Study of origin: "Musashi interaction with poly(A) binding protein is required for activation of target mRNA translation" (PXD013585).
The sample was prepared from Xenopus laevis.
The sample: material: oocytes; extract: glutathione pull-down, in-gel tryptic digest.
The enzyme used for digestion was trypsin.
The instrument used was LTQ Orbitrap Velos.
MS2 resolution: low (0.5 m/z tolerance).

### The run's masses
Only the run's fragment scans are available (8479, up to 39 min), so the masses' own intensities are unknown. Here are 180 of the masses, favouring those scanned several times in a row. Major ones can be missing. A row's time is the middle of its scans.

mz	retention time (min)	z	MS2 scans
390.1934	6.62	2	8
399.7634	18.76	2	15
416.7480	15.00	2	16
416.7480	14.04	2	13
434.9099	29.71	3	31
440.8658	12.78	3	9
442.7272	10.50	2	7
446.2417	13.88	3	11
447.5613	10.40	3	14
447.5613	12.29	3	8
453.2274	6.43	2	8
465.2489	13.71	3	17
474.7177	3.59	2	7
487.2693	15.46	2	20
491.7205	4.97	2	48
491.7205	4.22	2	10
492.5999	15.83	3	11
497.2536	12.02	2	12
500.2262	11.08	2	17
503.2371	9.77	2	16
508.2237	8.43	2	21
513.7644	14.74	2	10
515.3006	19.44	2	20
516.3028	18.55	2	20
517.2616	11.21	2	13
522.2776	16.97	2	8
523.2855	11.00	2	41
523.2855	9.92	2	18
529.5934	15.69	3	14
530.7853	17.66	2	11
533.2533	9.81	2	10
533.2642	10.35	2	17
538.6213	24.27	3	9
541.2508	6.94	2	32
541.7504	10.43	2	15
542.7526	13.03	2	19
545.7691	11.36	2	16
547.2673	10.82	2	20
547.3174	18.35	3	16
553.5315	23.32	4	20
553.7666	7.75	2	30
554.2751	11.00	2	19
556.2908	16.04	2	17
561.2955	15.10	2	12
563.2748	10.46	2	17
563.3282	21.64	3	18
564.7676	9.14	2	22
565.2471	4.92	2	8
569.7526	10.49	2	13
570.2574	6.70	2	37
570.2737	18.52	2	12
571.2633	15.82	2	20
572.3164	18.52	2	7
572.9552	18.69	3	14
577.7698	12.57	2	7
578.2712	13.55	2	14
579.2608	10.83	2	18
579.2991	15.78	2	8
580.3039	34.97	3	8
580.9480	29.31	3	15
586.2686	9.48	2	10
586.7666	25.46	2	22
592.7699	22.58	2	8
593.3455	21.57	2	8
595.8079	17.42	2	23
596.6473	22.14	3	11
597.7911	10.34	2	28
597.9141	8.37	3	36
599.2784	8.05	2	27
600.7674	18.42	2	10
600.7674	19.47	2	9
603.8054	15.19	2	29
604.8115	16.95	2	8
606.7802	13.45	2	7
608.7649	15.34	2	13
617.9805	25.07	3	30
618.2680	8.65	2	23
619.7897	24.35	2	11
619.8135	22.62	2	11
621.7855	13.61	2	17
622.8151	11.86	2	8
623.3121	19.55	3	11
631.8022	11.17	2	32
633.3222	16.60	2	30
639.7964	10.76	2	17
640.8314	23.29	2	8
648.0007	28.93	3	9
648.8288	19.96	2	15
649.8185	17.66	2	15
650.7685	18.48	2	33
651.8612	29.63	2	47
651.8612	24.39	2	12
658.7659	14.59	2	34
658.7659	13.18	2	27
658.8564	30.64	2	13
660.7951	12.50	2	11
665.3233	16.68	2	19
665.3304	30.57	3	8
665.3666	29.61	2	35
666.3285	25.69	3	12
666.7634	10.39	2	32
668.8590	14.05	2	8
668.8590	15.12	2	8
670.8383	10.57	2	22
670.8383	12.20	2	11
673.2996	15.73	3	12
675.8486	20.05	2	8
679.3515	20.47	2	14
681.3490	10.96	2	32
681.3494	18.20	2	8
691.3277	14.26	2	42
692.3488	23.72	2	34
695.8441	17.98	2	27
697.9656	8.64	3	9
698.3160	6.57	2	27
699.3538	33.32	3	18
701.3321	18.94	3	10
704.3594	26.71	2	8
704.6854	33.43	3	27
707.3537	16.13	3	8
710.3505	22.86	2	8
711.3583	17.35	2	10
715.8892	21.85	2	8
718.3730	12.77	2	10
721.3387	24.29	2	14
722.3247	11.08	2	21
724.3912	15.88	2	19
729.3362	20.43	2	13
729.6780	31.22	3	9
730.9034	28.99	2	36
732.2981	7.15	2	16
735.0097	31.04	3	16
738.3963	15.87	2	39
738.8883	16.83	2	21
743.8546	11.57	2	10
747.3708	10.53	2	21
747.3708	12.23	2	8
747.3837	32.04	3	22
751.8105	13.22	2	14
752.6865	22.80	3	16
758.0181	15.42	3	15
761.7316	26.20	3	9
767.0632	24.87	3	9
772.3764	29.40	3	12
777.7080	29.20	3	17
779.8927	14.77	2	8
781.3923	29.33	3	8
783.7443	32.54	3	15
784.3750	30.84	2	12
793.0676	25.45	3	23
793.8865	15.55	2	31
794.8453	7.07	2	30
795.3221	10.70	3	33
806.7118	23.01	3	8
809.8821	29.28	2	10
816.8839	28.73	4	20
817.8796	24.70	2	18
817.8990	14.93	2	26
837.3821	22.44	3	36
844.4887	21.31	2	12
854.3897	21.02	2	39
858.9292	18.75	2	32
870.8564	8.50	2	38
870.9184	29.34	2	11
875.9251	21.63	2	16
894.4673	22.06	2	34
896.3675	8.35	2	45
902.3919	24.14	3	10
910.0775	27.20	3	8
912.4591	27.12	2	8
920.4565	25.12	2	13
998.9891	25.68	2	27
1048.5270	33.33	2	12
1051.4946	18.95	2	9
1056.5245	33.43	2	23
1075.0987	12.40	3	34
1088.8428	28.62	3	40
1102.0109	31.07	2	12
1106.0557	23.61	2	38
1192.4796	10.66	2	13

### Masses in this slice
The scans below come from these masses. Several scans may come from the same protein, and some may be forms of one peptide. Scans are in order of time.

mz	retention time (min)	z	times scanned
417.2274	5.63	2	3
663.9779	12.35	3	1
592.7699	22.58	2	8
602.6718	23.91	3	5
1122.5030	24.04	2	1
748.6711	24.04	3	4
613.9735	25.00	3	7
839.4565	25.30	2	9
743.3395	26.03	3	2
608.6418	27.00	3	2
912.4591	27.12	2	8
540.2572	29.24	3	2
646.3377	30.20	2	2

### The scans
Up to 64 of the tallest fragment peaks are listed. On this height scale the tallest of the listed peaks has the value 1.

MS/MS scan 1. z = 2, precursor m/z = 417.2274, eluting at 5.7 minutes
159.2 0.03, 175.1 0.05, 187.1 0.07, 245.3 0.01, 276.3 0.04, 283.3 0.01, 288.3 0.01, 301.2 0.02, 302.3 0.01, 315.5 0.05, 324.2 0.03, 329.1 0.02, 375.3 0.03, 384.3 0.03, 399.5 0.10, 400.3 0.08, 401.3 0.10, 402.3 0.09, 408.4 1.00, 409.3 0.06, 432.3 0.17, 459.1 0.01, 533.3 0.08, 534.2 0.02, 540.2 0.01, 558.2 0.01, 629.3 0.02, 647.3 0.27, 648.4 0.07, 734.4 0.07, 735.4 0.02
Annotated peaks: 175.1 is y1 +R | 276.3 is y2 +T | 375.3 is y3 +V | 432.3 is y4 +G | 533.3 is y5 +T | 647.3 is y6 +N | 324.2 is y6 2+ | 734.4 is y7 +S | 187.1 is b2 +VS | 301.2 is b3 +N | 384.3 is b4-H2O | 159.2 is a2 | 408.4 is prec-H2O 2+ | 534.2 is y5 isotope | 648.4 is y6 isotope | 735.4 is y7 isotope
Ranking:
1. VSNTGVTR (0.99)

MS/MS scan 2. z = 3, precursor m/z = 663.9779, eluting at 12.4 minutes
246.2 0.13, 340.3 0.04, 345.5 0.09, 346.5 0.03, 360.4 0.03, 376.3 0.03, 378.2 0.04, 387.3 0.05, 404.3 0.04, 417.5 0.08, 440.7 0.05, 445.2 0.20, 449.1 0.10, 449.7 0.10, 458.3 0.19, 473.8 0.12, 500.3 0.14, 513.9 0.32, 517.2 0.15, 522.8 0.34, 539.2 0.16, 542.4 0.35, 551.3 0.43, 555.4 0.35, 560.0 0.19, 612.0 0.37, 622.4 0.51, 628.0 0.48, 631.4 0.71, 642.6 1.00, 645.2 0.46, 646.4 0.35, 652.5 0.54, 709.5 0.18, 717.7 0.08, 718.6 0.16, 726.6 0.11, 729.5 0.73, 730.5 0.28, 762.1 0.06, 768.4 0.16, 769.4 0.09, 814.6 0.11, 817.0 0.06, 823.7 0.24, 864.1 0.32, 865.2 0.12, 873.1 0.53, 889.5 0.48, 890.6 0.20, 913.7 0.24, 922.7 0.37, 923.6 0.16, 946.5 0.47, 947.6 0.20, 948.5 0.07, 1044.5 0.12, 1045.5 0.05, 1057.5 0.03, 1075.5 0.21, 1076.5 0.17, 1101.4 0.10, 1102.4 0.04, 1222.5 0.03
Annotated peaks: 246.2 is y2 +VK | 458.3 is y4 +IV | 555.4 is y5 +P | 729.5 is y7 +SS | 889.5 is y8 +C[Carbamidomethyl] | 445.2 is y8 2+ | 946.5 is y9 +G | 473.8 is y9 2+ | 1075.5 is y10 +E | 1222.5 is y11 +M[Oxidation] | 612.0 is y11 2+ | 726.6 is y13 2+ +QT | 762.1 is y14 2+ +A | 340.3 is b3 +AMH | 539.2 is b5 +QA | 768.4 is b7 +QT | 1044.5 is b9 +M[Oxidation]E | 522.8 is b9 2+ | 1101.4 is b10 +G | 551.3 is b10 2+ | 631.4 is b11 2+ +C[Carbamidomethyl] | 718.6 is b13 2+ +SS | 823.7 is b15 2+ +PI | 873.1 is b16 2+ +V | 922.7 is b17 2+ +V | 1057.5 is y10-H2O | 817.0 is y15-H2O 2+ | 513.9 is b9-H2O 2+ | 542.4 is b10-H2O 2+ | 622.4 is b11-H2O 2+ | 709.5 is b13-H2O 2+ | 814.6 is b15-H2O 2+ | 864.1 is b16-H2O 2+ | 913.7 is b17-H2O 2+ | 730.5 is y7 isotope | 769.4 is b7 isotope | 890.6 is y8 isotope | 947.6 is y9 isotope | 1045.5 is b9 isotope | 1076.5 is y10 isotope | 1102.4 is b10 isotope
Ranking:
1. AMHQAQTM[Oxidation]EGC[Carbamidomethyl]SSPIVVK (0.98)

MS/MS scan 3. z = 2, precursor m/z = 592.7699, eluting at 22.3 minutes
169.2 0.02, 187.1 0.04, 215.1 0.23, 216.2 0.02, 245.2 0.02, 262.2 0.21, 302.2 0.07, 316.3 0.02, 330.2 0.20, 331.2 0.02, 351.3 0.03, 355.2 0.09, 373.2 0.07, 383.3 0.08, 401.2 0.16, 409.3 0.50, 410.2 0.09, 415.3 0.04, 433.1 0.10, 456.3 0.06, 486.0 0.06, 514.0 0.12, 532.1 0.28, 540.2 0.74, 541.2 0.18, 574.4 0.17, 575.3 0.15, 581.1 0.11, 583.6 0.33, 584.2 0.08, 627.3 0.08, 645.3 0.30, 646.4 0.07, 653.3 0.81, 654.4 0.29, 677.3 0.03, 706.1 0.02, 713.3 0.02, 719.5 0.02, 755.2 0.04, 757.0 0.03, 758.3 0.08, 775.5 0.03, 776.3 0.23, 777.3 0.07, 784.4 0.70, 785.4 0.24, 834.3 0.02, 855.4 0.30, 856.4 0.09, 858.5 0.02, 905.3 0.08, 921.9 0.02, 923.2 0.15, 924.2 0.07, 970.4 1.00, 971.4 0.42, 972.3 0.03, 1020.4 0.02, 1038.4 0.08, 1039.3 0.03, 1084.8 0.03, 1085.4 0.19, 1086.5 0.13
Annotated peaks: 262.2 is y2 +DK | 409.3 is y3 +F | 540.2 is y4 +M | 653.3 is y5 +L | 784.4 is y6 +M | 855.4 is y7 +A | 970.4 is y8 +D | 1085.4 is y9 +D | 215.1 is b2 +VD | 330.2 is b3 +D | 401.2 is b4 +A | 532.1 is b5 +M | 645.3 is b6 +L | 776.3 is b7 +M | 923.2 is b8 +F | 1038.4 is b9 +D | 245.2 is y2-NH3 | 627.3 is b6-H2O | 758.3 is b7-H2O | 905.3 is b8-H2O | 1020.4 is b9-H2O | 187.1 is a2 | 302.2 is a3 | 373.2 is a4 | 583.6 is prec-H2O 2+ | 410.2 is y3 isotope | 541.2 is y4 isotope | 646.4 is b6 isotope | 654.4 is y5 isotope | 777.3 is b7 isotope | 785.4 is y6 isotope | 856.4 is y7 isotope | 924.2 is b8 isotope | 971.4 is y8 isotope | 1039.3 is b9 isotope | 1086.5 is y9 isotope
Ranking:
1. VDDAMLMFDK (0.99)

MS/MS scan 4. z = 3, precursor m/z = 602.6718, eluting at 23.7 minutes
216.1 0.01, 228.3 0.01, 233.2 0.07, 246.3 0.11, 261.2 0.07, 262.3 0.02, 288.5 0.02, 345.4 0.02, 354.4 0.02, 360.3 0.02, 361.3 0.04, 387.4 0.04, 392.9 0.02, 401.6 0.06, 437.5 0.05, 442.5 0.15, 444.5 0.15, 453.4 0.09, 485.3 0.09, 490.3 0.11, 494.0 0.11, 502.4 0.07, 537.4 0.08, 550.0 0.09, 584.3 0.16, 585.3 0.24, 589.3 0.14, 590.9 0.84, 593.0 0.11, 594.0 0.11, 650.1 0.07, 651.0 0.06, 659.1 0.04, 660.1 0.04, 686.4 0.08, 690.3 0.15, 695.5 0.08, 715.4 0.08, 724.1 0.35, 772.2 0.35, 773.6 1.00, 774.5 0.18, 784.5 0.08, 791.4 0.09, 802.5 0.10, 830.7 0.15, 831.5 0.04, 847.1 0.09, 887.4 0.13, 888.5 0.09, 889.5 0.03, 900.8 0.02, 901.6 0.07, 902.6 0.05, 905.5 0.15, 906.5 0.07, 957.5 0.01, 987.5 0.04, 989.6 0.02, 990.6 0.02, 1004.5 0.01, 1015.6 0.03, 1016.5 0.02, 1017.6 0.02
Annotated peaks: 246.3 is y2 +VK | 490.3 is y4 +ED | 589.3 is y5 +V | 690.3 is y6 +T | 791.4 is y7 +T | 905.5 is y8 +N | 453.4 is y8 2+ | 1004.5 is y9 +V | 660.1 is y13 2+ | 715.4 is b7 | 802.5 is b8 +S | 901.6 is b9 +V | 1015.6 is b10 +N | 659.1 is b13 2+ +TTV | 887.4 is y8-H2O | 987.5 is y9-NH3 | 494.0 is y9-H2O 2+ | 594.0 is y11-H2O 2+ | 585.3 is b6-NH3 | 784.5 is b8-H2O | 442.5 is b9-H2O 2+ | 550.0 is b11-H2O 2+ | 772.2 is b15-H2O 2+ | 830.7 is b16 2+ or y16-H2O 2+ | 888.5 is y8-H2O isotope | 902.6 is b9 isotope | 906.5 is y8 isotope | 1016.5 is b10 isotope
Ranking:
1. KIFVGGLSVNTTVEDVK (0.99)

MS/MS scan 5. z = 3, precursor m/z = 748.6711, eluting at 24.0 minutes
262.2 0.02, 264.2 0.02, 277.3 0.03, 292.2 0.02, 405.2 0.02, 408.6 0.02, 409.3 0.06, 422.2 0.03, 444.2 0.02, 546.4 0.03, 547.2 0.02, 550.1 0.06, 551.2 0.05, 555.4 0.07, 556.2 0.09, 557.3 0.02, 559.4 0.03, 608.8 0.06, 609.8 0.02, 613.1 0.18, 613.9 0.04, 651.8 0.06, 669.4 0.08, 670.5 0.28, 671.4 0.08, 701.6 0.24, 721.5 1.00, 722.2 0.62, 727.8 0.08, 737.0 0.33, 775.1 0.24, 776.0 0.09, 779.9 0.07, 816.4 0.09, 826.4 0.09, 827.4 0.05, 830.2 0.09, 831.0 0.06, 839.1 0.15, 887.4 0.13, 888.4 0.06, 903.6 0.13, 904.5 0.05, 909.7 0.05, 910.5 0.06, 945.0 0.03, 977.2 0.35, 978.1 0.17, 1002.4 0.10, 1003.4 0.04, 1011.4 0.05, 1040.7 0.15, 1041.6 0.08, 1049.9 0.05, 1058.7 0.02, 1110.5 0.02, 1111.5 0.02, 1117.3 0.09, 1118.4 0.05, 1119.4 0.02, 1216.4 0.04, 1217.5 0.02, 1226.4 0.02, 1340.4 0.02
Annotated peaks: 262.2 is y2 +DK | 409.3 is y3 +F | 556.2 is y4 +M[Oxidation] | 669.4 is y5 +L | 816.4 is y6 +M[Oxidation] | 408.6 is y6 2+ | 887.4 is y7 +A | 1002.4 is y8 +D | 1117.3 is y9 +D | 559.4 is y9 2+ | 1216.4 is y10 +V | 608.8 is y10 2+ | 701.6 is y12 2+ +GK | 775.1 is y13 2+ +F | 839.1 is y14 2+ +Q | 903.6 is y15 2+ +E | 977.2 is y16 2+ +F | 292.2 is b2 +QY | 826.4 is b6-NH3 | 1011.4 is b8-NH3 | 555.4 is b9-H2O 2+ | 613.1 is b10-H2O 2+ | 670.5 is b11-H2O 2+ | 1040.7 is b17-H2O 2+ | 557.3 is y4 isotope | 827.4 is b6-NH3 isotope | 888.4 is y7 isotope | 1003.4 is y8 isotope | 1118.4 is y9 isotope | 1217.5 is y10 isotope
Ranking:
1. QYFEQFGKVDDAM[Oxidation]LM[Oxidation]FDK (0.99)

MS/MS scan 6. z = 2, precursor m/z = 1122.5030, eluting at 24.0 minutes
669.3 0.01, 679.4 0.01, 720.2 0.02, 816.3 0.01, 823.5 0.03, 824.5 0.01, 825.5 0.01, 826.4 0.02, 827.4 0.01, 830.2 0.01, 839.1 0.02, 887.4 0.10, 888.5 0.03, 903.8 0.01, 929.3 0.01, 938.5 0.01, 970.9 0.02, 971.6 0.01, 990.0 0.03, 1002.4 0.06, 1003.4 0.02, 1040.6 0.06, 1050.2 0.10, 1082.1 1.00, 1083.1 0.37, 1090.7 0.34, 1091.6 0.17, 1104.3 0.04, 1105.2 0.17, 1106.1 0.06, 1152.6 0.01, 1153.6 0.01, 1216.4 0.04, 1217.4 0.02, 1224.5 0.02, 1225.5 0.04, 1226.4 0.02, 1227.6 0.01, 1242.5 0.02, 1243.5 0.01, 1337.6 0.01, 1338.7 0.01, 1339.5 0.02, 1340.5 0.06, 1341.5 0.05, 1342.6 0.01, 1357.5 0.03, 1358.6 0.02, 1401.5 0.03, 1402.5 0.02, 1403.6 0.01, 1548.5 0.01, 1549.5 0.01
Same neutral mass as scan 5, in a different charge state and at about the same time. Shared peaks include that scan's y7, y8 and y10.
Annotated peaks: 887.4 is y7 | 1002.4 is y8 +D | 1216.4 is y10 +VD | 1401.5 is y12 +GK | 1242.5 is b10 | 1357.5 is b11 +D | 1225.5 is b10-NH3 | 1339.5 is b11-H2O | 1340.5 is b11-NH3 | 888.5 is y7 isotope | 1003.4 is y8 isotope | 1217.4 is y10 isotope | 1226.4 is b10-NH3 isotope | 1243.5 is b10 isotope | 1341.5 is b11-NH3 isotope | 1358.6 is b11 isotope | 1402.5 is y12 isotope
Ranking:
1. QYFEQFGKVDDAM[Oxidation]LM[Oxidation]FDK (0.99)

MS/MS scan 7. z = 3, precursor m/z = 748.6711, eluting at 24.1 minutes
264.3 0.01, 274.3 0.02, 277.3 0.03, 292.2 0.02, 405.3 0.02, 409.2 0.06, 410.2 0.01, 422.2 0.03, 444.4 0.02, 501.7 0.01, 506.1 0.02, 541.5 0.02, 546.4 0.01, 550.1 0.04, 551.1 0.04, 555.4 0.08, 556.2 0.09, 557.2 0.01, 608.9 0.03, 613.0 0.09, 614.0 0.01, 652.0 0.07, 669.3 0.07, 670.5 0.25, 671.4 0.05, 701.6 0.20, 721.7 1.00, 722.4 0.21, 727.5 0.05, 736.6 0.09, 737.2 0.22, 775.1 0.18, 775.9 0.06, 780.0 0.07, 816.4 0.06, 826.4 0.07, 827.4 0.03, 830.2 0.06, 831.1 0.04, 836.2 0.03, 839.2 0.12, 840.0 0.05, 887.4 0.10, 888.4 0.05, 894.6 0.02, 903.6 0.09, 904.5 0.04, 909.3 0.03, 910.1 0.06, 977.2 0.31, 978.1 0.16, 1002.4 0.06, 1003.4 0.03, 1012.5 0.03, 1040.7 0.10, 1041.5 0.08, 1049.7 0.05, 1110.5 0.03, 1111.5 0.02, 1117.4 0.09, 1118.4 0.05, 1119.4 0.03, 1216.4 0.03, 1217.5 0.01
The same precursor as scan 5 and at about the same time. The peaks in common include that scan's y9, y10, y10 2+, y12 2+, y13 2+, y14 2+, y15 2+ and y16 2+.
Annotated peaks: 409.2 is y3 +FDK | 556.2 is y4 +M[Oxidation] | 669.3 is y5 +L | 816.4 is y6 +M[Oxidation] | 887.4 is y7 +A | 1002.4 is y8 +D | 1117.4 is y9 +D | 1216.4 is y10 +V | 608.9 is y10 2+ | 701.6 is y12 2+ +GK | 775.1 is y13 2+ +F | 839.2 is y14 2+ +Q | 903.6 is y15 2+ +E | 977.2 is y16 2+ +F | 292.2 is b2 +QY | 826.4 is b6-NH3 | 555.4 is b9-H2O 2+ | 613.0 is b10-H2O 2+ | 670.5 is b11-H2O 2+ | 1040.7 is b17-H2O 2+ | 410.2 is y3 isotope | 557.2 is y4 isotope | 827.4 is b6-NH3 isotope | 888.4 is y7 isotope | 1003.4 is y8 isotope | 1118.4 is y9 isotope | 1217.5 is y10 isotope
Ranking:
1. QYFEQFGKVDDAM[Oxidation]LM[Oxidation]FDK (0.99)

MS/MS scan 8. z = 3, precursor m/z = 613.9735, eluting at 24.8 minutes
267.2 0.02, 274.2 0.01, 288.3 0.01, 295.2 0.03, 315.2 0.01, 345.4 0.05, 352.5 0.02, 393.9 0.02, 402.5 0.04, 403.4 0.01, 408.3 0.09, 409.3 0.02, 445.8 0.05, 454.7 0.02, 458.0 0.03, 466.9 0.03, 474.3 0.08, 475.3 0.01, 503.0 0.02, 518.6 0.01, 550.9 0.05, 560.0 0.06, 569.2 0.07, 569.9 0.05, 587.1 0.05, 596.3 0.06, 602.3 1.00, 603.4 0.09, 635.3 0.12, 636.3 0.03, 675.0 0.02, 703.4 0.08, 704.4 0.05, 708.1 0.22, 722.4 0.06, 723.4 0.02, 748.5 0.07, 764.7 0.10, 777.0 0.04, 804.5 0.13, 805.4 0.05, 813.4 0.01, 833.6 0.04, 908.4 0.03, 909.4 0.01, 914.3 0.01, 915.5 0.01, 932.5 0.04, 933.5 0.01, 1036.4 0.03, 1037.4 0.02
Annotated peaks: 288.3 is y2 +LR | 345.4 is y3 +G | 474.3 is y4 +E | 602.3 is y5 +Q | 703.4 is y6 +T | 804.5 is y7 +T | 932.5 is y8 +Q | 466.9 is y8 2+ | 560.0 is y9 2+ +W | 295.2 is b2 +M[Oxidation]F | 408.3 is b3 +I | 635.3 is b6 +GGL | 722.4 is b7 +S | 908.4 is b8 +W | 454.7 is b8 2+ | 1036.4 is b9 +Q | 569.2 is b10 2+ +T | 748.5 is b13 2+ +TQE | 777.0 is b14 2+ +G | 833.6 is b15 2+ +L | 550.9 is y9-H2O 2+ | 708.1 is y13-H2O 2+ | 764.7 is y14-H2O 2+ | 445.8 is b8-H2O 2+ | 675.0 is b12-H2O 2+ | 267.2 is a2 | 409.3 is b3 isotope | 475.3 is y4 isotope | 636.3 is b6 isotope | 723.4 is b7 isotope | 805.4 is y7 isotope | 909.4 is b8 isotope | 933.5 is y8 isotope | 1037.4 is b9 isotope
Ranking:
1. M[Oxidation]FIGGLSWQTTQEGLR (0.99)

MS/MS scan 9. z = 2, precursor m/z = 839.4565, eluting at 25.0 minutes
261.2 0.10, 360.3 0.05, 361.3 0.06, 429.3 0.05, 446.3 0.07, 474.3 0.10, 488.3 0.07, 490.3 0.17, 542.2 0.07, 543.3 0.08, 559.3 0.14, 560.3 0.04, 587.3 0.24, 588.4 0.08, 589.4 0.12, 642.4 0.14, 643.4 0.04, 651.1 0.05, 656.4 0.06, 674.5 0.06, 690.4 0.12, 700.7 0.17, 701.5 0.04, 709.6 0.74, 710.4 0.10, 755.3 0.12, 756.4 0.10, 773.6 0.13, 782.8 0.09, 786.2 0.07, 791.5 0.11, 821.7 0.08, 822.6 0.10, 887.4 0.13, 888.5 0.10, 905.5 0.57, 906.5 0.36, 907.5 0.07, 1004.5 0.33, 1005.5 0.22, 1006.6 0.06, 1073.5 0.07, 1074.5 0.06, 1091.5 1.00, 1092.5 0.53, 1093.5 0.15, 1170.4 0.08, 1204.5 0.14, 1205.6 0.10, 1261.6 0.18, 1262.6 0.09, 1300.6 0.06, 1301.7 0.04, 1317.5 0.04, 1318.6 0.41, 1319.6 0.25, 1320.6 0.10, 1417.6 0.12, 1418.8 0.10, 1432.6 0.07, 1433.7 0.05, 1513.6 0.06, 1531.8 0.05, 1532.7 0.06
Against scan 4, the neutral mass is about 128.10 Da lighter. Shared peaks include scan 4's y4, y5, y6, y7, y8 and y9. Moved by the same mass: that scan's b7 to 587.3 (b6 here), b8 to 674.5 (b7 here), b9 to 773.6 (b8 here), b10 to 887.4 (b9 here).
Annotated peaks: 361.3 is y3 +DVK | 490.3 is y4 +E | 589.4 is y5 +V | 690.4 is y6 +T | 791.5 is y7 +T | 905.5 is y8 +N | 1004.5 is y9 +V | 1091.5 is y10 +S | 1204.5 is y11 +L | 1261.6 is y12 +G | 1318.6 is y13 +G | 1417.6 is y14 +V | 709.6 is y14 2+ | 782.8 is y15 2+ +F | 261.2 is b2 +IF | 360.3 is b3 +V | 474.3 is b5 +GG | 587.3 is b6 +L | 674.5 is b7 +S | 773.6 is b8 +V | 887.4 is b9 +N | 1317.5 is b13 | 1432.6 is b14 +D | 1531.8 is b15 +V | 1073.5 is y10-H2O | 656.4 is b7-H2O | 755.3 is b8-H2O | 1513.6 is b15-H2O | 446.3 is a5 | 559.3 is a6 | 588.4 is b6 isotope | 888.5 is b9 isotope | 906.5 is y8 isotope | 1005.5 is y9 isotope | 1092.5 is y10 isotope | 1205.6 is y11 isotope | 1262.6 is y12 isotope | 1319.6 is y13 isotope | 1418.8 is y14 isotope | 1433.7 is b14 isotope | 1532.7 is b15 isotope
Ranking:
1. IFVGGLSVNTTVEDVK (0.99)

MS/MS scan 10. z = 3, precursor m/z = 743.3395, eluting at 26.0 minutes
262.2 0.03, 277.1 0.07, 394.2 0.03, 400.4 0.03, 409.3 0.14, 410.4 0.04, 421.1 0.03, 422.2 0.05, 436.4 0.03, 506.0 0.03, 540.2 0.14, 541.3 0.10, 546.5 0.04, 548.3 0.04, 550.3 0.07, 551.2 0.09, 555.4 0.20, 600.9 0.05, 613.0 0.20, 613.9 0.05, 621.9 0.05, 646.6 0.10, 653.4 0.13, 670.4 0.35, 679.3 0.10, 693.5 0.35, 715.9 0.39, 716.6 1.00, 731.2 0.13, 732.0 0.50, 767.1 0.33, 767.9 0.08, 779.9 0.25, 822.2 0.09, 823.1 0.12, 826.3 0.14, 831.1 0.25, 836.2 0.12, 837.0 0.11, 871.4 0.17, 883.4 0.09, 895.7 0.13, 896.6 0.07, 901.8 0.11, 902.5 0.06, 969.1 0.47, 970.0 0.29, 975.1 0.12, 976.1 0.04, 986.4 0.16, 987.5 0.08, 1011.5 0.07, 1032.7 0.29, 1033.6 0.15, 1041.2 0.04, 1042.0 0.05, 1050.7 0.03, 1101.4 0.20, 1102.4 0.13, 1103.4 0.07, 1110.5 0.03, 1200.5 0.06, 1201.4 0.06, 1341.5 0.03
Compared with scan 6, this peptide measures about 15.99 Da lighter. Moved by the same mass: scan 6's y7 to 871.4, y8 to 986.4, y10 to 1200.5.
Annotated peaks: 262.2 is y2 +DK | 409.3 is y3 +F | 540.2 is y4 +M | 653.4 is y5 +L | 871.4 is y7 +AM[Oxidation] | 986.4 is y8 +D | 1101.4 is y9 +D | 1200.5 is y10 +V | 600.9 is y10 2+ | 693.5 is y12 2+ +GK | 767.1 is y13 2+ +F | 831.1 is y14 2+ +Q | 895.7 is y15 2+ +E | 969.1 is y16 2+ +F | 646.6 is y16 3+ | 1050.7 is y17 2+ +Y | 621.9 is b10 2+ | 421.1 is b3-H2O | 550.3 is b4-H2O | 826.3 is b6-NH3 | 883.4 is b7-NH3 | 1011.5 is b8-NH3 | 1110.5 is b9-NH3 | 555.4 is b9-H2O 2+ | 613.0 is b10-H2O 2+ | 670.4 is b11-H2O 2+ | 975.1 is b16-H2O 2+ | 1032.7 is b17-H2O 2+ | 551.2 is y9 2+ or b4-NH3 | 679.3 is b11 2+ or b5-NH3 | 410.4 is y3 isotope | 987.5 is y8 isotope | 1102.4 is y9 isotope
Ranking:
1. QYFEQFGKVDDAM[Oxidation]LMFDK (0.95)

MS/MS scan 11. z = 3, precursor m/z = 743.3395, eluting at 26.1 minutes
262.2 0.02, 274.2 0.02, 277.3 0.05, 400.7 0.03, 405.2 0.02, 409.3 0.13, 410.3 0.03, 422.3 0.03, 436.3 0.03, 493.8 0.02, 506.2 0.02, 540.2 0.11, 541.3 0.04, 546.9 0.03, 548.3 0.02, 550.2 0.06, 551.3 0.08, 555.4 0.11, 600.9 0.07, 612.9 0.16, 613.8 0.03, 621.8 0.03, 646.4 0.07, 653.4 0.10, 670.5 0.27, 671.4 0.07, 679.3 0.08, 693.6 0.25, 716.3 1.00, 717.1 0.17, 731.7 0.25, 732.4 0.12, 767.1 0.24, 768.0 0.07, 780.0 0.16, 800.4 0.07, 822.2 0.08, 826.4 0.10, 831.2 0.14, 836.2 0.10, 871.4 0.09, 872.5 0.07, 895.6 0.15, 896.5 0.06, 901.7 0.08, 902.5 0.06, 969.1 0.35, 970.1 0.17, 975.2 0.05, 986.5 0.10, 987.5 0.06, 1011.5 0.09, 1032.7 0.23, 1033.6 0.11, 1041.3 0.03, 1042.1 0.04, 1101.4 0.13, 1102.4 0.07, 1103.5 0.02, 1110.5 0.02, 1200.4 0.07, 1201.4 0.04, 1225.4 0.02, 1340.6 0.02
The same precursor as scan 10 and at about the same time. Recurring here: scan 10's y9, y10, y10 2+, y12 2+, y13 2+, y14 2+, y15 2+ and y16 2+.
Annotated peaks: 262.2 is y2 +DK | 409.3 is y3 +F | 540.2 is y4 +M | 653.4 is y5 +L | 800.4 is y6 +M[Oxidation] | 400.7 is y6 2+ | 871.4 is y7 +A | 436.3 is y7 2+ | 986.5 is y8 +D | 1101.4 is y9 +D | 1200.4 is y10 +V | 600.9 is y10 2+ | 693.6 is y12 2+ +GK | 767.1 is y13 2+ +F | 831.2 is y14 2+ +Q | 895.6 is y15 2+ +E | 969.1 is y16 2+ +F | 621.8 is b10 2+ | 822.2 is y14-H2O 2+ | 274.2 is b2-H2O | 550.2 is b4-H2O | 826.4 is b6-NH3 | 1011.5 is b8-NH3 | 555.4 is b9-H2O 2+ | 612.9 is b10-H2O 2+ | 1340.6 is b11-NH3 | 670.5 is b11-H2O 2+ | 1032.7 is b17-H2O 2+ | 410.3 is y3 isotope | 541.3 is y4 isotope | 987.5 is y8 isotope | 1102.4 is y9 isotope | 1201.4 is y10 isotope
Ranking:
1. QYFEQFGKVDDAM[Oxidation]LMFDK (0.98)

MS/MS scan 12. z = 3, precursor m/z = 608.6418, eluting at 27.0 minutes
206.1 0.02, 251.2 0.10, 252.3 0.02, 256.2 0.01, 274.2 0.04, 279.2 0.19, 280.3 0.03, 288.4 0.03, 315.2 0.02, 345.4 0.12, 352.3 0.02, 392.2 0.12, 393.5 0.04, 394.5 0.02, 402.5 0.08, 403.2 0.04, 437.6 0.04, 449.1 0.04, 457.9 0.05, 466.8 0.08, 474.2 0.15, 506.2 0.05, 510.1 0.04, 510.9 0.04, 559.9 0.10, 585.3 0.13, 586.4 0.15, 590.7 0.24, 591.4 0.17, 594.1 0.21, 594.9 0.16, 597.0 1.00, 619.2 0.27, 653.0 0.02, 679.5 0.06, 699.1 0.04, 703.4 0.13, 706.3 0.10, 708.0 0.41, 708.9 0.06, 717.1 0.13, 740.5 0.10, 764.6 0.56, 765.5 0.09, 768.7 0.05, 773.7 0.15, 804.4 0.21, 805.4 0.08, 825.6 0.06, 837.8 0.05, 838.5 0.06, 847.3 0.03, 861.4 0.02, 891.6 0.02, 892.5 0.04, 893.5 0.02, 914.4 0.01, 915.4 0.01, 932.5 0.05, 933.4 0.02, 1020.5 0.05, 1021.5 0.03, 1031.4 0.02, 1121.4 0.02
Compared with scan 8, the neutral mass is about 16.00 Da lighter. Shared peaks include scan 8's y3, y4, y6, y7, y8, y8 2+ and y9 2+. Moved by the same mass: scan 8's b2 to 279.2, b3 to 392.2, b6 to 619.2, b7 to 706.3, b8 to 892.5.
Annotated peaks: 345.4 is y3 +GLR | 474.2 is y4 +E | 703.4 is y6 +TQ | 352.3 is y6 2+ | 804.4 is y7 +T | 932.5 is y8 +Q | 466.8 is y8 2+ | 559.9 is y9 2+ +W | 717.1 is y13 2+ | 773.7 is y14 2+ +I | 279.2 is b2 +MF | 392.2 is b3 +I | 449.1 is b4 +G | 506.2 is b5 +G | 619.2 is b6 +L | 706.3 is b7 +S | 892.5 is b8 +W | 1020.5 is b9 +Q | 1121.4 is b10 +T | 740.5 is b13 2+ +TQE | 825.6 is b15 2+ +GL | 585.3 is y5-NH3 | 457.9 is y8-H2O 2+ | 679.5 is y12-H2O 2+ | 708.0 is y13-H2O 2+ | 764.6 is y14-H2O 2+ | 251.2 is a2 | 591.4 is a6 | 805.4 is y7 isotope | 893.5 is b8 isotope | 933.4 is y8 isotope | 1021.5 is b9 isotope
Ranking:
1. MFIGGLSWQTTQEGLR (0.99)

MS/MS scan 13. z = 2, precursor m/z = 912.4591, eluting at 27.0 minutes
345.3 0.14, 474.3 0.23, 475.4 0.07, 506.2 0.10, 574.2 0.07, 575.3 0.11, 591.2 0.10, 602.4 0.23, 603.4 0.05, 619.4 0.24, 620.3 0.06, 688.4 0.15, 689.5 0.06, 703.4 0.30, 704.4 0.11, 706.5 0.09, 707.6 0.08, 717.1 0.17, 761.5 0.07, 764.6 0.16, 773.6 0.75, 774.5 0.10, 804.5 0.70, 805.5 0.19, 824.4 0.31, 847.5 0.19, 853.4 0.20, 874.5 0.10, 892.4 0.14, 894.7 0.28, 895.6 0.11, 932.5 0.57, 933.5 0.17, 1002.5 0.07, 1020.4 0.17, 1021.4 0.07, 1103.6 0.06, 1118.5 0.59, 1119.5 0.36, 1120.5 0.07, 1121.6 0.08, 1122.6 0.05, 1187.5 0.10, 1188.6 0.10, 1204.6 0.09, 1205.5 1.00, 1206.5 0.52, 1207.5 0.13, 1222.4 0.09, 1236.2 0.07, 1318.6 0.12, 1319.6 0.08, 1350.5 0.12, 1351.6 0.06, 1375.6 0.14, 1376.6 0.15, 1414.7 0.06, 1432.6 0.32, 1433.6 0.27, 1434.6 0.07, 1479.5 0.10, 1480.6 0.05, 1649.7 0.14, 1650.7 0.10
The same neutral mass as scan 12, at another charge and at about the same time. Shared peaks include that scan's b10, y3, y4, y6, y7, y8, y13 2+ and y14 2+.
Annotated peaks: 345.3 is y3 +GLR | 474.3 is y4 +E | 602.4 is y5 +Q | 703.4 is y6 +T | 804.5 is y7 +T | 932.5 is y8 +Q | 1118.5 is y9 +W | 1205.5 is y10 +S | 1318.6 is y11 +L | 1375.6 is y12 +G | 1432.6 is y13 +G | 717.1 is y13 2+ | 773.6 is y14 2+ +I | 506.2 is b5 | 619.4 is b6 +L | 706.5 is b7 +S | 892.4 is b8 +W | 1020.4 is b9 +Q | 1121.6 is b10 +T | 1414.7 is y13-H2O | 764.6 is y14-H2O 2+ | 688.4 is b7-H2O | 874.5 is b8-H2O | 1002.5 is b9-H2O | 1103.6 is b10-H2O | 1204.6 is b11-H2O | 475.4 is y4 isotope | 620.3 is b6 isotope | 689.5 is b7-H2O isotope | 704.4 is y6 isotope | 805.5 is y7 isotope | 933.5 is y8 isotope | 1021.4 is b9 isotope | 1119.5 is y9 isotope | 1122.6 is b10 isotope | 1206.5 is y10 isotope | 1319.6 is y11 isotope | 1433.6 is y13 isotope
Ranking:
1. MFIGGLSWQTTQEGLR (0.99)

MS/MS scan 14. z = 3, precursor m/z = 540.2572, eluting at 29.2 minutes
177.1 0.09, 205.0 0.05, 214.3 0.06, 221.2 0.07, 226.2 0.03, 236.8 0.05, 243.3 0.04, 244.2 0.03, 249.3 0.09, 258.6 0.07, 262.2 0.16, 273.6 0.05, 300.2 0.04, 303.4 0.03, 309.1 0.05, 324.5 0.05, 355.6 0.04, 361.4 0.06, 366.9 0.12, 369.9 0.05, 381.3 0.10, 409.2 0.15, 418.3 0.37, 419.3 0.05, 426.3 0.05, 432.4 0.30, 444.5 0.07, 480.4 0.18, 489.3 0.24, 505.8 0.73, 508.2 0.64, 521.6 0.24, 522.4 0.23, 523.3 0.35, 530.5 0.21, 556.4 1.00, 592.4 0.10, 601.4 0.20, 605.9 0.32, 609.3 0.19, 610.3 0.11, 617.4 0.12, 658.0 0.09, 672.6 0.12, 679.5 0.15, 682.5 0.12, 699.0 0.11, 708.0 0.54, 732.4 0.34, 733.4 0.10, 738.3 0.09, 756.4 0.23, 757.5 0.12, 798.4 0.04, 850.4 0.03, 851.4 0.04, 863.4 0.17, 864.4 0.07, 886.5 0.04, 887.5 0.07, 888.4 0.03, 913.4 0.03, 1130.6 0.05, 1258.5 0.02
Annotated peaks: 418.3 is y4 | 489.3 is y5 +A | 617.4 is y6 +Q | 732.4 is y7 +D | 366.9 is y7 2+ | 863.4 is y8 +M | 432.4 is y8 2+ | 505.8 is y9 2+ +F | 556.4 is y10 2+ +T | 605.9 is y11 2+ +V | 708.0 is y13 2+ +GF | 205.0 is b2 +GF | 409.2 is b4 +GF | 508.2 is b5 +V | 609.3 is b6 +T | 756.4 is b7 +F | 887.5 is b8 +M | 444.5 is b8 2+ | 1130.6 is b10 +DQ | 601.4 is b11 2+ +A | 1258.5 is b12 +G | 699.0 is y13-H2O 2+ | 738.3 is b7-H2O | 592.4 is b11-H2O 2+ | 177.1 is a2 | 381.3 is a4 | 480.4 is a5 | 262.2 is y2 or b3 | 679.5 is y12 2+ or b13 2+ | 419.3 is y4 isotope | 733.4 is y7 isotope | 757.5 is b7 isotope | 864.4 is y8 isotope | 888.4 is b8 isotope
Ranking:
1. GFGFVTFMDQAGVDK (0.99)

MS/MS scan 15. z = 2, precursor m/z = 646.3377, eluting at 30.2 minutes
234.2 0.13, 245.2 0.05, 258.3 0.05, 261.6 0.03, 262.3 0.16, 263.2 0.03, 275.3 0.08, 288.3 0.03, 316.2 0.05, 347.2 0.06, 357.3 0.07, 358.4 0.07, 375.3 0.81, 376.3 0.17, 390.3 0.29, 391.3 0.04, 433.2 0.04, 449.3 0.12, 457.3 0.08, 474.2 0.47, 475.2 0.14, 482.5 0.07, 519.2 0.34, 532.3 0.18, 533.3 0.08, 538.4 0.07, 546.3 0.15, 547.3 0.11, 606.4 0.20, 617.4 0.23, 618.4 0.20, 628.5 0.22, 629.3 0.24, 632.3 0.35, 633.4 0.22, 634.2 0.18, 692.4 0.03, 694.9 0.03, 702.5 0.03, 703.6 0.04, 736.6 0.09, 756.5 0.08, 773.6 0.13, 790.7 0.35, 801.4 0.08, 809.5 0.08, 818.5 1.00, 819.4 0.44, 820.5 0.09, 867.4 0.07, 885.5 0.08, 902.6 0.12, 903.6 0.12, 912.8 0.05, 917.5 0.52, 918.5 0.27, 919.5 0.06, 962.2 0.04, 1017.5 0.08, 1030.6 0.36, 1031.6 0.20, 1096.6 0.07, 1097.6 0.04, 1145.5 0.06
Annotated peaks: 275.3 is y2 +QK | 390.3 is y3 +D | 519.2 is y4 +E | 632.3 is y5 +L | 818.5 is y6 +W | 917.5 is y7 +V | 1030.6 is y8 +L | 262.3 is b2 +NF | 375.3 is b3 +L | 474.2 is b4 +V | 773.6 is b6 +WL | 902.6 is b7 +E | 1017.5 is b8 +D | 1145.5 is b9 +Q | 801.4 is y6-NH3 | 245.2 is b2-NH3 | 357.3 is b3-H2O | 358.4 is b3-NH3 | 457.3 is b4-NH3 | 756.5 is b6-NH3 | 885.5 is b7-NH3 | 234.2 is a2 | 347.2 is a3 | 376.3 is b3 isotope | 391.3 is y3 isotope | 475.2 is b4 isotope | 819.4 is y6 isotope | 918.5 is y7 isotope | 1031.6 is y8 isotope
Ranking:
1. NFLVWLEDQK (0.99)

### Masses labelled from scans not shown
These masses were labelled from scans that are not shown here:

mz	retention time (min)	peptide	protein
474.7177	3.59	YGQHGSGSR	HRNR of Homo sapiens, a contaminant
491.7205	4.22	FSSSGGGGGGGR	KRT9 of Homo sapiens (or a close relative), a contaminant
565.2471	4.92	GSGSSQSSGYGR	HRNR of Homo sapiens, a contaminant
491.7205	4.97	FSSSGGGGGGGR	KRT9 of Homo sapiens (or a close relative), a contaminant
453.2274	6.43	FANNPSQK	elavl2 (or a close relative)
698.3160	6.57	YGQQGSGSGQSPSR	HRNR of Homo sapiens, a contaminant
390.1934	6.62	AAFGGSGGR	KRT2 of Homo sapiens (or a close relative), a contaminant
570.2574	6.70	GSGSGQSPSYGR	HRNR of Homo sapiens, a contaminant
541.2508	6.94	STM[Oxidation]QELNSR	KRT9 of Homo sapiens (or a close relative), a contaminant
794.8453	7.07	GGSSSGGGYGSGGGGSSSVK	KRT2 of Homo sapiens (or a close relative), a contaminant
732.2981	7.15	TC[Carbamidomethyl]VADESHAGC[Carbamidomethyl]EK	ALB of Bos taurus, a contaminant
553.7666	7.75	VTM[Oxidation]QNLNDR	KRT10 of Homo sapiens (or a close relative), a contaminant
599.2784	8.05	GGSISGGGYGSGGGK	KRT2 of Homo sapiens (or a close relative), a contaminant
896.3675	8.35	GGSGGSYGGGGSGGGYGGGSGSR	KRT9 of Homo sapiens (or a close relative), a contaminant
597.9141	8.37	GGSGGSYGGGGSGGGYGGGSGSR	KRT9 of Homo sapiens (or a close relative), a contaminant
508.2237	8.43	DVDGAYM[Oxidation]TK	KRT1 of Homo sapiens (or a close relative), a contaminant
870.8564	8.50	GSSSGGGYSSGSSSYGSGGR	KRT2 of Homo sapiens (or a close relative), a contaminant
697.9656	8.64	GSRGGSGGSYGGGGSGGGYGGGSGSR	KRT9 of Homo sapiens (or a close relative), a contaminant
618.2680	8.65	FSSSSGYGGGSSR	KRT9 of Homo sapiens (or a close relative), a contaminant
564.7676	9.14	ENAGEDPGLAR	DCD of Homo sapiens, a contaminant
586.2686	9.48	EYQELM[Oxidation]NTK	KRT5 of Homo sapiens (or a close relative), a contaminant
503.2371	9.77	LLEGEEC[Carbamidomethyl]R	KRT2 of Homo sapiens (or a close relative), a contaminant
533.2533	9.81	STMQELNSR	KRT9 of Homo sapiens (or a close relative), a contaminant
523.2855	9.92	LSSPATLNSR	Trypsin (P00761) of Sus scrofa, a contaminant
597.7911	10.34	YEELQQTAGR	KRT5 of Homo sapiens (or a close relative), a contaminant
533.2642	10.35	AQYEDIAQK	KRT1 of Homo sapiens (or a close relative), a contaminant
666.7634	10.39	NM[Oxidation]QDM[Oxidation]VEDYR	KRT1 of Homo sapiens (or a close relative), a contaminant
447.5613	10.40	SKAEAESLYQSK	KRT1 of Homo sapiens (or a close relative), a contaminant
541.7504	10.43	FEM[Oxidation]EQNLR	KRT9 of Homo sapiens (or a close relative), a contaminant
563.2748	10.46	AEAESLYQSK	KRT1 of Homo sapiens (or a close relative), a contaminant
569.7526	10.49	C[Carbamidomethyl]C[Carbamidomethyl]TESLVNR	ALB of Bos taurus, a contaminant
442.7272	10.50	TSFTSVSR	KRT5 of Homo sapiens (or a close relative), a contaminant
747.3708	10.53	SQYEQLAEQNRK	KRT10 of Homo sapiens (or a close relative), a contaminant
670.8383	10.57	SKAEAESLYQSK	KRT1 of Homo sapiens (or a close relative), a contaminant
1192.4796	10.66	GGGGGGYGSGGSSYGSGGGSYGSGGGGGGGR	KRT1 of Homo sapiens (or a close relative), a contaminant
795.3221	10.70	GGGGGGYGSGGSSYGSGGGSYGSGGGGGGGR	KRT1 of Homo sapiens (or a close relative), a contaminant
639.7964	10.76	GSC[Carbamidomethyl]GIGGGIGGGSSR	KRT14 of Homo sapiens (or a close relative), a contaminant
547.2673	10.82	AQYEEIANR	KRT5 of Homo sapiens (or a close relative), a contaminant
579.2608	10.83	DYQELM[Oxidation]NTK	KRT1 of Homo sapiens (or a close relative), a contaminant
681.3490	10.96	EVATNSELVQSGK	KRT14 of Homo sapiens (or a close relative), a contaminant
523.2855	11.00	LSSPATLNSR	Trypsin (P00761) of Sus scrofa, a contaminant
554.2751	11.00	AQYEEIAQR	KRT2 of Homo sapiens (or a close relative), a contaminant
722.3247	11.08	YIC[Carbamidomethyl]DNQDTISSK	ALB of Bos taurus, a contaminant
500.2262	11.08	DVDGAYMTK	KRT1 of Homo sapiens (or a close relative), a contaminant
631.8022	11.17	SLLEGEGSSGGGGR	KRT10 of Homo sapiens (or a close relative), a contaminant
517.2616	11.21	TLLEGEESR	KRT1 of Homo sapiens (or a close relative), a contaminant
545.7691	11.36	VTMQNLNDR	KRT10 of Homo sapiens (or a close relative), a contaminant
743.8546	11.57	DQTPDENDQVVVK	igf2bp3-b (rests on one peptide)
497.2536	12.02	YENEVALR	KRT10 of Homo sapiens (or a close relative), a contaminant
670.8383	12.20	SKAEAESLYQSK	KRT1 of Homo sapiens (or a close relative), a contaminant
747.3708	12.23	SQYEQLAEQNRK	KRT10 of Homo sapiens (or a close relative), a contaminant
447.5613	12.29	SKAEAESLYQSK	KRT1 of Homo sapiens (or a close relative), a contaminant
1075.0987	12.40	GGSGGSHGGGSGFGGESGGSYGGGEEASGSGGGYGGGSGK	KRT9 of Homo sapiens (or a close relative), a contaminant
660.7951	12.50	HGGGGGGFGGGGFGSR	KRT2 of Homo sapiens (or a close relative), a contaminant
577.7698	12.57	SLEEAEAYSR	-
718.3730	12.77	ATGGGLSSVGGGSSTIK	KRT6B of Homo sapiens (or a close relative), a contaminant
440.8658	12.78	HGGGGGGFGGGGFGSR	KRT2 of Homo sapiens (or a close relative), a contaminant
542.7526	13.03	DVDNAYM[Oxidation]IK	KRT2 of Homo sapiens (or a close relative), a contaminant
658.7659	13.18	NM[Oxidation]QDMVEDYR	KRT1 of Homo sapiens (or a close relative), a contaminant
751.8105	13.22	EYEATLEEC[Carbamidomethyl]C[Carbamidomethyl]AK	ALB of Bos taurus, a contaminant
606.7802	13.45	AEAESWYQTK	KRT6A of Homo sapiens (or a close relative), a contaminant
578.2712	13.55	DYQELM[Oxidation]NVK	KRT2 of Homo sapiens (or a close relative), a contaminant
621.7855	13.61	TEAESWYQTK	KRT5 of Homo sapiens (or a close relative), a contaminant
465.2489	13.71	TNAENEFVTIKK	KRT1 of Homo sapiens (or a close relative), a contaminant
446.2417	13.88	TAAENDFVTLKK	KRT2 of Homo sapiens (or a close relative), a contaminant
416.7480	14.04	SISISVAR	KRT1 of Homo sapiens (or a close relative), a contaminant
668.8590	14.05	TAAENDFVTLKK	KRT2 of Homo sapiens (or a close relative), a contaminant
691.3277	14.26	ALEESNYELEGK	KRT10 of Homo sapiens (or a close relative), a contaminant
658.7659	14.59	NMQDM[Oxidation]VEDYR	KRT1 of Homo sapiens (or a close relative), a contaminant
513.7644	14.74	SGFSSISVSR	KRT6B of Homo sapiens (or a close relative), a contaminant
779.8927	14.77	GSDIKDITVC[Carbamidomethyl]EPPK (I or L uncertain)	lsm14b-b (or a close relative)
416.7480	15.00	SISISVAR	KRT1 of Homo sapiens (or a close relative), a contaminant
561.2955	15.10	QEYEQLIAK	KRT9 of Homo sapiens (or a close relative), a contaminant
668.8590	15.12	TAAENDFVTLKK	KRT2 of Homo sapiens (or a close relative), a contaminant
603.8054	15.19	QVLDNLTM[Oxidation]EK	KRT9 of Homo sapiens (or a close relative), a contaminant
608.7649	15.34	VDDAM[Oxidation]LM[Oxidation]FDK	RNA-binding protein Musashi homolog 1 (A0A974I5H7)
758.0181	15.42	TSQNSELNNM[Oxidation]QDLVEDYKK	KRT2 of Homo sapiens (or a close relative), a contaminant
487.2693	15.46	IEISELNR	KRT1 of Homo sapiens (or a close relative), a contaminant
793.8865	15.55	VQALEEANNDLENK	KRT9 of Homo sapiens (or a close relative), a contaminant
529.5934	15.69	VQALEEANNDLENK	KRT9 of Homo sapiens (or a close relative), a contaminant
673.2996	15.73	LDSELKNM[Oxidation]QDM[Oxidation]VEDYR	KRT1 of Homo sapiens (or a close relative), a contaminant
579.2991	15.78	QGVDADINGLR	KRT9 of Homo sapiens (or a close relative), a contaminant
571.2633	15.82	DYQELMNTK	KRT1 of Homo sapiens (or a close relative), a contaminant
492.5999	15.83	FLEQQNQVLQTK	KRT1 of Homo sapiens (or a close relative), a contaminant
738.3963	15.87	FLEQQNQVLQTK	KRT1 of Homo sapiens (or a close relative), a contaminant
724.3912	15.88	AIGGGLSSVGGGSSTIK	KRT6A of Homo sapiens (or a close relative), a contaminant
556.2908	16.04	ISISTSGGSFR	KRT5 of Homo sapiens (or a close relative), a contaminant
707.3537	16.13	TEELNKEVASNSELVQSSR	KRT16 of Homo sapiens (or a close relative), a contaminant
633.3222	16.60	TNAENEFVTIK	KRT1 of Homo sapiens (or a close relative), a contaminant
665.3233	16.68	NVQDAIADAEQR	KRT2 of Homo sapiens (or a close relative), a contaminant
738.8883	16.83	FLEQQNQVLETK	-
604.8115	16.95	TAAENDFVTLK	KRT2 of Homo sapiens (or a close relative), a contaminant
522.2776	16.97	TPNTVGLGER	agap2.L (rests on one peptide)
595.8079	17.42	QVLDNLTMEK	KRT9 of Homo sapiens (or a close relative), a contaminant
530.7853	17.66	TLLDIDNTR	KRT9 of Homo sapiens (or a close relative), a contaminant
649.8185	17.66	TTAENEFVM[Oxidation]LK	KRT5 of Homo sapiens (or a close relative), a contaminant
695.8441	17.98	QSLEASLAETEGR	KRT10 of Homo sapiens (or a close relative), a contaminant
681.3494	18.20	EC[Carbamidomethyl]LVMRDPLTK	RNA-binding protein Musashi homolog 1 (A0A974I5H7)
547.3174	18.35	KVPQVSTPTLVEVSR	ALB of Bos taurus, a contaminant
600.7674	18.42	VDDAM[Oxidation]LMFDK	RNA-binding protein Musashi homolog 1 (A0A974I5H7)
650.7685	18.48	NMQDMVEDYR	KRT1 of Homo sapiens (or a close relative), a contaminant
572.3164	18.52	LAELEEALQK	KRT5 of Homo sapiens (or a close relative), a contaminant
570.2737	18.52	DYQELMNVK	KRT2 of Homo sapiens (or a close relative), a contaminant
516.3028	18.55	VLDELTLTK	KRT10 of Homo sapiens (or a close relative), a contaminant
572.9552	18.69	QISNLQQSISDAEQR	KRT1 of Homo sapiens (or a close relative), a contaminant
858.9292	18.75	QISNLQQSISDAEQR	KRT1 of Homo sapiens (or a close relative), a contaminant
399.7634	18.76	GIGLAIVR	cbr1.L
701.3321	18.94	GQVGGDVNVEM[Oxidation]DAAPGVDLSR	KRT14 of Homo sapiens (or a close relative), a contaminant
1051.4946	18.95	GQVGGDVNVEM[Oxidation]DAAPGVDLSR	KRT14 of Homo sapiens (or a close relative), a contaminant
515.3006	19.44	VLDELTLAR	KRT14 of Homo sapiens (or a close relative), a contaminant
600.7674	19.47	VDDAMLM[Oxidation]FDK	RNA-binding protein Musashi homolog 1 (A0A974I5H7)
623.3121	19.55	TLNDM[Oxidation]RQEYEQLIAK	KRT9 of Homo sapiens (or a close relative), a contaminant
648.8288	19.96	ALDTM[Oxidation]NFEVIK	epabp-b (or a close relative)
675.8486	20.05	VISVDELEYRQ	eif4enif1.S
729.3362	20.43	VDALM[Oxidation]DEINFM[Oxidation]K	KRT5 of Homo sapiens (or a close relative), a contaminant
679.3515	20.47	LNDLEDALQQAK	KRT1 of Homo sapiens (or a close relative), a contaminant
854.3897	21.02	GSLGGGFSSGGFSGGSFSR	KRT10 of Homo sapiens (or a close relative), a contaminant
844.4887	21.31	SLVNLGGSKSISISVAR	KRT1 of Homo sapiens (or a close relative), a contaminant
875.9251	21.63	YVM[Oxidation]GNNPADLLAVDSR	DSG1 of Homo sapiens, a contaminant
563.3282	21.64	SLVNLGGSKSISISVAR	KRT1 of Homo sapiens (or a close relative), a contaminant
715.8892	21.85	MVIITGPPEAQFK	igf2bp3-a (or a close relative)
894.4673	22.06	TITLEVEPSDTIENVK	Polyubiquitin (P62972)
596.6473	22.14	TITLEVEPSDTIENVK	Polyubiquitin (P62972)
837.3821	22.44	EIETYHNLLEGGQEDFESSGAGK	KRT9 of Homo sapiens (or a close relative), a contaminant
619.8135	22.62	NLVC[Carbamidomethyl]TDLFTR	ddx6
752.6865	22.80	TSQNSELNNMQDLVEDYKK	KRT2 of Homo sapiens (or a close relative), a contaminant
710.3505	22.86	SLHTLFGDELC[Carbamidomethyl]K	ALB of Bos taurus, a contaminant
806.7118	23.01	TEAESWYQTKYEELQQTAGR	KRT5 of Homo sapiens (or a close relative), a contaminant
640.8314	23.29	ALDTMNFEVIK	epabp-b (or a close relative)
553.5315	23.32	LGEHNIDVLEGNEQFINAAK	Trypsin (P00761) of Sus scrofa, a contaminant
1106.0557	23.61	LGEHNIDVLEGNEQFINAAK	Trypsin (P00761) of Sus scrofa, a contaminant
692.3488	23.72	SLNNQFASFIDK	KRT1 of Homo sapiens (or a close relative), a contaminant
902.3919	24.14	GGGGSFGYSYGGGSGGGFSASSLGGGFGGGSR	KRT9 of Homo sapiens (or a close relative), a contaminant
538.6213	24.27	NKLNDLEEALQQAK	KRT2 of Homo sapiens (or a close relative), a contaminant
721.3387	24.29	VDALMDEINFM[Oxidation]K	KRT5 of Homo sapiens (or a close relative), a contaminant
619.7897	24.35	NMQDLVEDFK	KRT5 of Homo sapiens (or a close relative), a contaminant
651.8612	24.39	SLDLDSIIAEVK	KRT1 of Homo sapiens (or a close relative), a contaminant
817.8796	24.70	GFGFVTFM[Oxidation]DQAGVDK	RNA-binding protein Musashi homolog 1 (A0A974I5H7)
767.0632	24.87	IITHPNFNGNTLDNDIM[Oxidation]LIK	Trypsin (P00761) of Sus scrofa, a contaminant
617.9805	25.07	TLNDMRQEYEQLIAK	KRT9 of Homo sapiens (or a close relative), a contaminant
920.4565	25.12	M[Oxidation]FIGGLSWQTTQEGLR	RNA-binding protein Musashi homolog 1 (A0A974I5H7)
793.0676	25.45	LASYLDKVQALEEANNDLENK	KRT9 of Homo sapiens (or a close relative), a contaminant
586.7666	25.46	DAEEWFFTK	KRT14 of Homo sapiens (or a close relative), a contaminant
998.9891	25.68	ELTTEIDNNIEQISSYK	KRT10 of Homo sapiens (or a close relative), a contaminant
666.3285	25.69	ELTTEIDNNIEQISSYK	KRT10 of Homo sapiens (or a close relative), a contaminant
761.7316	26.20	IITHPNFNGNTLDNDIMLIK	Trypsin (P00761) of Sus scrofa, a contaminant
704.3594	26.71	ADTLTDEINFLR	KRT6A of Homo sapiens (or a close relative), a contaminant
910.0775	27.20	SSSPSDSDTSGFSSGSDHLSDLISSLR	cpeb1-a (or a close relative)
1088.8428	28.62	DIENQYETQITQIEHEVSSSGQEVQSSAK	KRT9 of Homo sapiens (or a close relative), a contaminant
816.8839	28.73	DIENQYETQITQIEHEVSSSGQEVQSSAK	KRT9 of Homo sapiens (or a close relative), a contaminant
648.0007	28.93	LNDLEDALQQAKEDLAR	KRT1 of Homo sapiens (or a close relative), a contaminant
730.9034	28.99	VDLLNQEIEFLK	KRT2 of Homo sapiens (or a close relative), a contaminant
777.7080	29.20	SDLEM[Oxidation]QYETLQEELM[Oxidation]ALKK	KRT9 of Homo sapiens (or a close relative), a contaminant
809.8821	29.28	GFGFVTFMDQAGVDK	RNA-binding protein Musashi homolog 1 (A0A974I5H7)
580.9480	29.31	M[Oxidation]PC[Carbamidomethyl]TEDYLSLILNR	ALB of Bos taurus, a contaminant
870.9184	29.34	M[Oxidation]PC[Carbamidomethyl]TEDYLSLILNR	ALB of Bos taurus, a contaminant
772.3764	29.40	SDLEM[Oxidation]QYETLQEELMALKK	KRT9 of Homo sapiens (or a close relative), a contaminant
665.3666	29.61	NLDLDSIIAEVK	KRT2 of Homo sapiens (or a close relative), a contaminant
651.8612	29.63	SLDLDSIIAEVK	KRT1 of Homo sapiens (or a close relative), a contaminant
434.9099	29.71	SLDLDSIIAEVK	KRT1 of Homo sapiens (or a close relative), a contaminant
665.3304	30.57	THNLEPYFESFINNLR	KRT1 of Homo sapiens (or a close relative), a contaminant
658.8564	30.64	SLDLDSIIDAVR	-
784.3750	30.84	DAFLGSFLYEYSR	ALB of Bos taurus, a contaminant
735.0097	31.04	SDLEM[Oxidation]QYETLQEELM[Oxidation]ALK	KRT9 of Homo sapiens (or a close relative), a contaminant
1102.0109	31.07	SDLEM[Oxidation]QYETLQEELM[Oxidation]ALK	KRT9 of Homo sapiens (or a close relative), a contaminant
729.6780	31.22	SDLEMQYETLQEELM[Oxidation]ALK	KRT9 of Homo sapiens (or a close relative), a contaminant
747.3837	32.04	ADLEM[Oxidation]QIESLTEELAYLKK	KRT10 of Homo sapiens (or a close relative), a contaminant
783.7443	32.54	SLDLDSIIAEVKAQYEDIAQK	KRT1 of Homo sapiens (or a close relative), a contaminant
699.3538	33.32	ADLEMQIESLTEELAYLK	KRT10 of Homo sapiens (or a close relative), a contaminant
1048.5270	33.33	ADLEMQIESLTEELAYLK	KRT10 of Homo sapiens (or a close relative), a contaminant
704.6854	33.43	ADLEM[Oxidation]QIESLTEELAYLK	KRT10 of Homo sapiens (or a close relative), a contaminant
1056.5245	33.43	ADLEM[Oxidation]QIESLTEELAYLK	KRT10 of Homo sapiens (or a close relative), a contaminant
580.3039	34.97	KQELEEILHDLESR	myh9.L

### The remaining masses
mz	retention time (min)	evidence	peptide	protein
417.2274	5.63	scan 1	VSNTGVTR	cct4.L
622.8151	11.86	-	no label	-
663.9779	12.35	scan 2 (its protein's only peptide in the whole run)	AMHQAQTM[Oxidation]EGC[Carbamidomethyl]SSPIVVK	cugbp1-b (rests on one peptide)
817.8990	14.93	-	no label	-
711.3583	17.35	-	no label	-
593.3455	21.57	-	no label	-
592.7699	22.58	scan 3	VDDAMLMFDK	RNA-binding protein Musashi homolog 1 (A0A974I5H7)
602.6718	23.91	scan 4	KIFVGGLSVNTTVEDVK	RNA-binding protein Musashi homolog 1 (A0A974I5H7)
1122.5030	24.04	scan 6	QYFEQFGKVDDAM[Oxidation]LM[Oxidation]FDK	RNA-binding protein Musashi homolog 1 (A0A974I5H7)
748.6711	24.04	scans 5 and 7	QYFEQFGKVDDAM[Oxidation]LM[Oxidation]FDK	RNA-binding protein Musashi homolog 1 (A0A974I5H7)
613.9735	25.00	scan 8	M[Oxidation]FIGGLSWQTTQEGLR	RNA-binding protein Musashi homolog 1 (A0A974I5H7)
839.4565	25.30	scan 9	IFVGGLSVNTTVEDVK	RNA-binding protein Musashi homolog 1 (A0A974I5H7)
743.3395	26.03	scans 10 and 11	QYFEQFGKVDDAM[Oxidation]LMFDK	RNA-binding protein Musashi homolog 1 (A0A974I5H7)
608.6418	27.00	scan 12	MFIGGLSWQTTQEGLR	RNA-binding protein Musashi homolog 1 (A0A974I5H7)
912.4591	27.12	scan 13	MFIGGLSWQTTQEGLR	RNA-binding protein Musashi homolog 1 (A0A974I5H7)
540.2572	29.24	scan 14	GFGFVTFMDQAGVDK	RNA-binding protein Musashi homolog 1 (A0A974I5H7)
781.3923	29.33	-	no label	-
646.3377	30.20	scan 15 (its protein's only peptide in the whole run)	NFLVWLEDQK	rtraf (rests on one peptide)

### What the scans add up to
- Scans 3, 4, 5, 6, 7, 8, 9, 10, 11, 12, 13 and 14: 6 peptides of RNA-binding protein Musashi homolog 1 (XELAEV_18007554mg, A0A974I5H7). These scans cover residues 70-85, 110-124 and 158-192 of its 388 residues.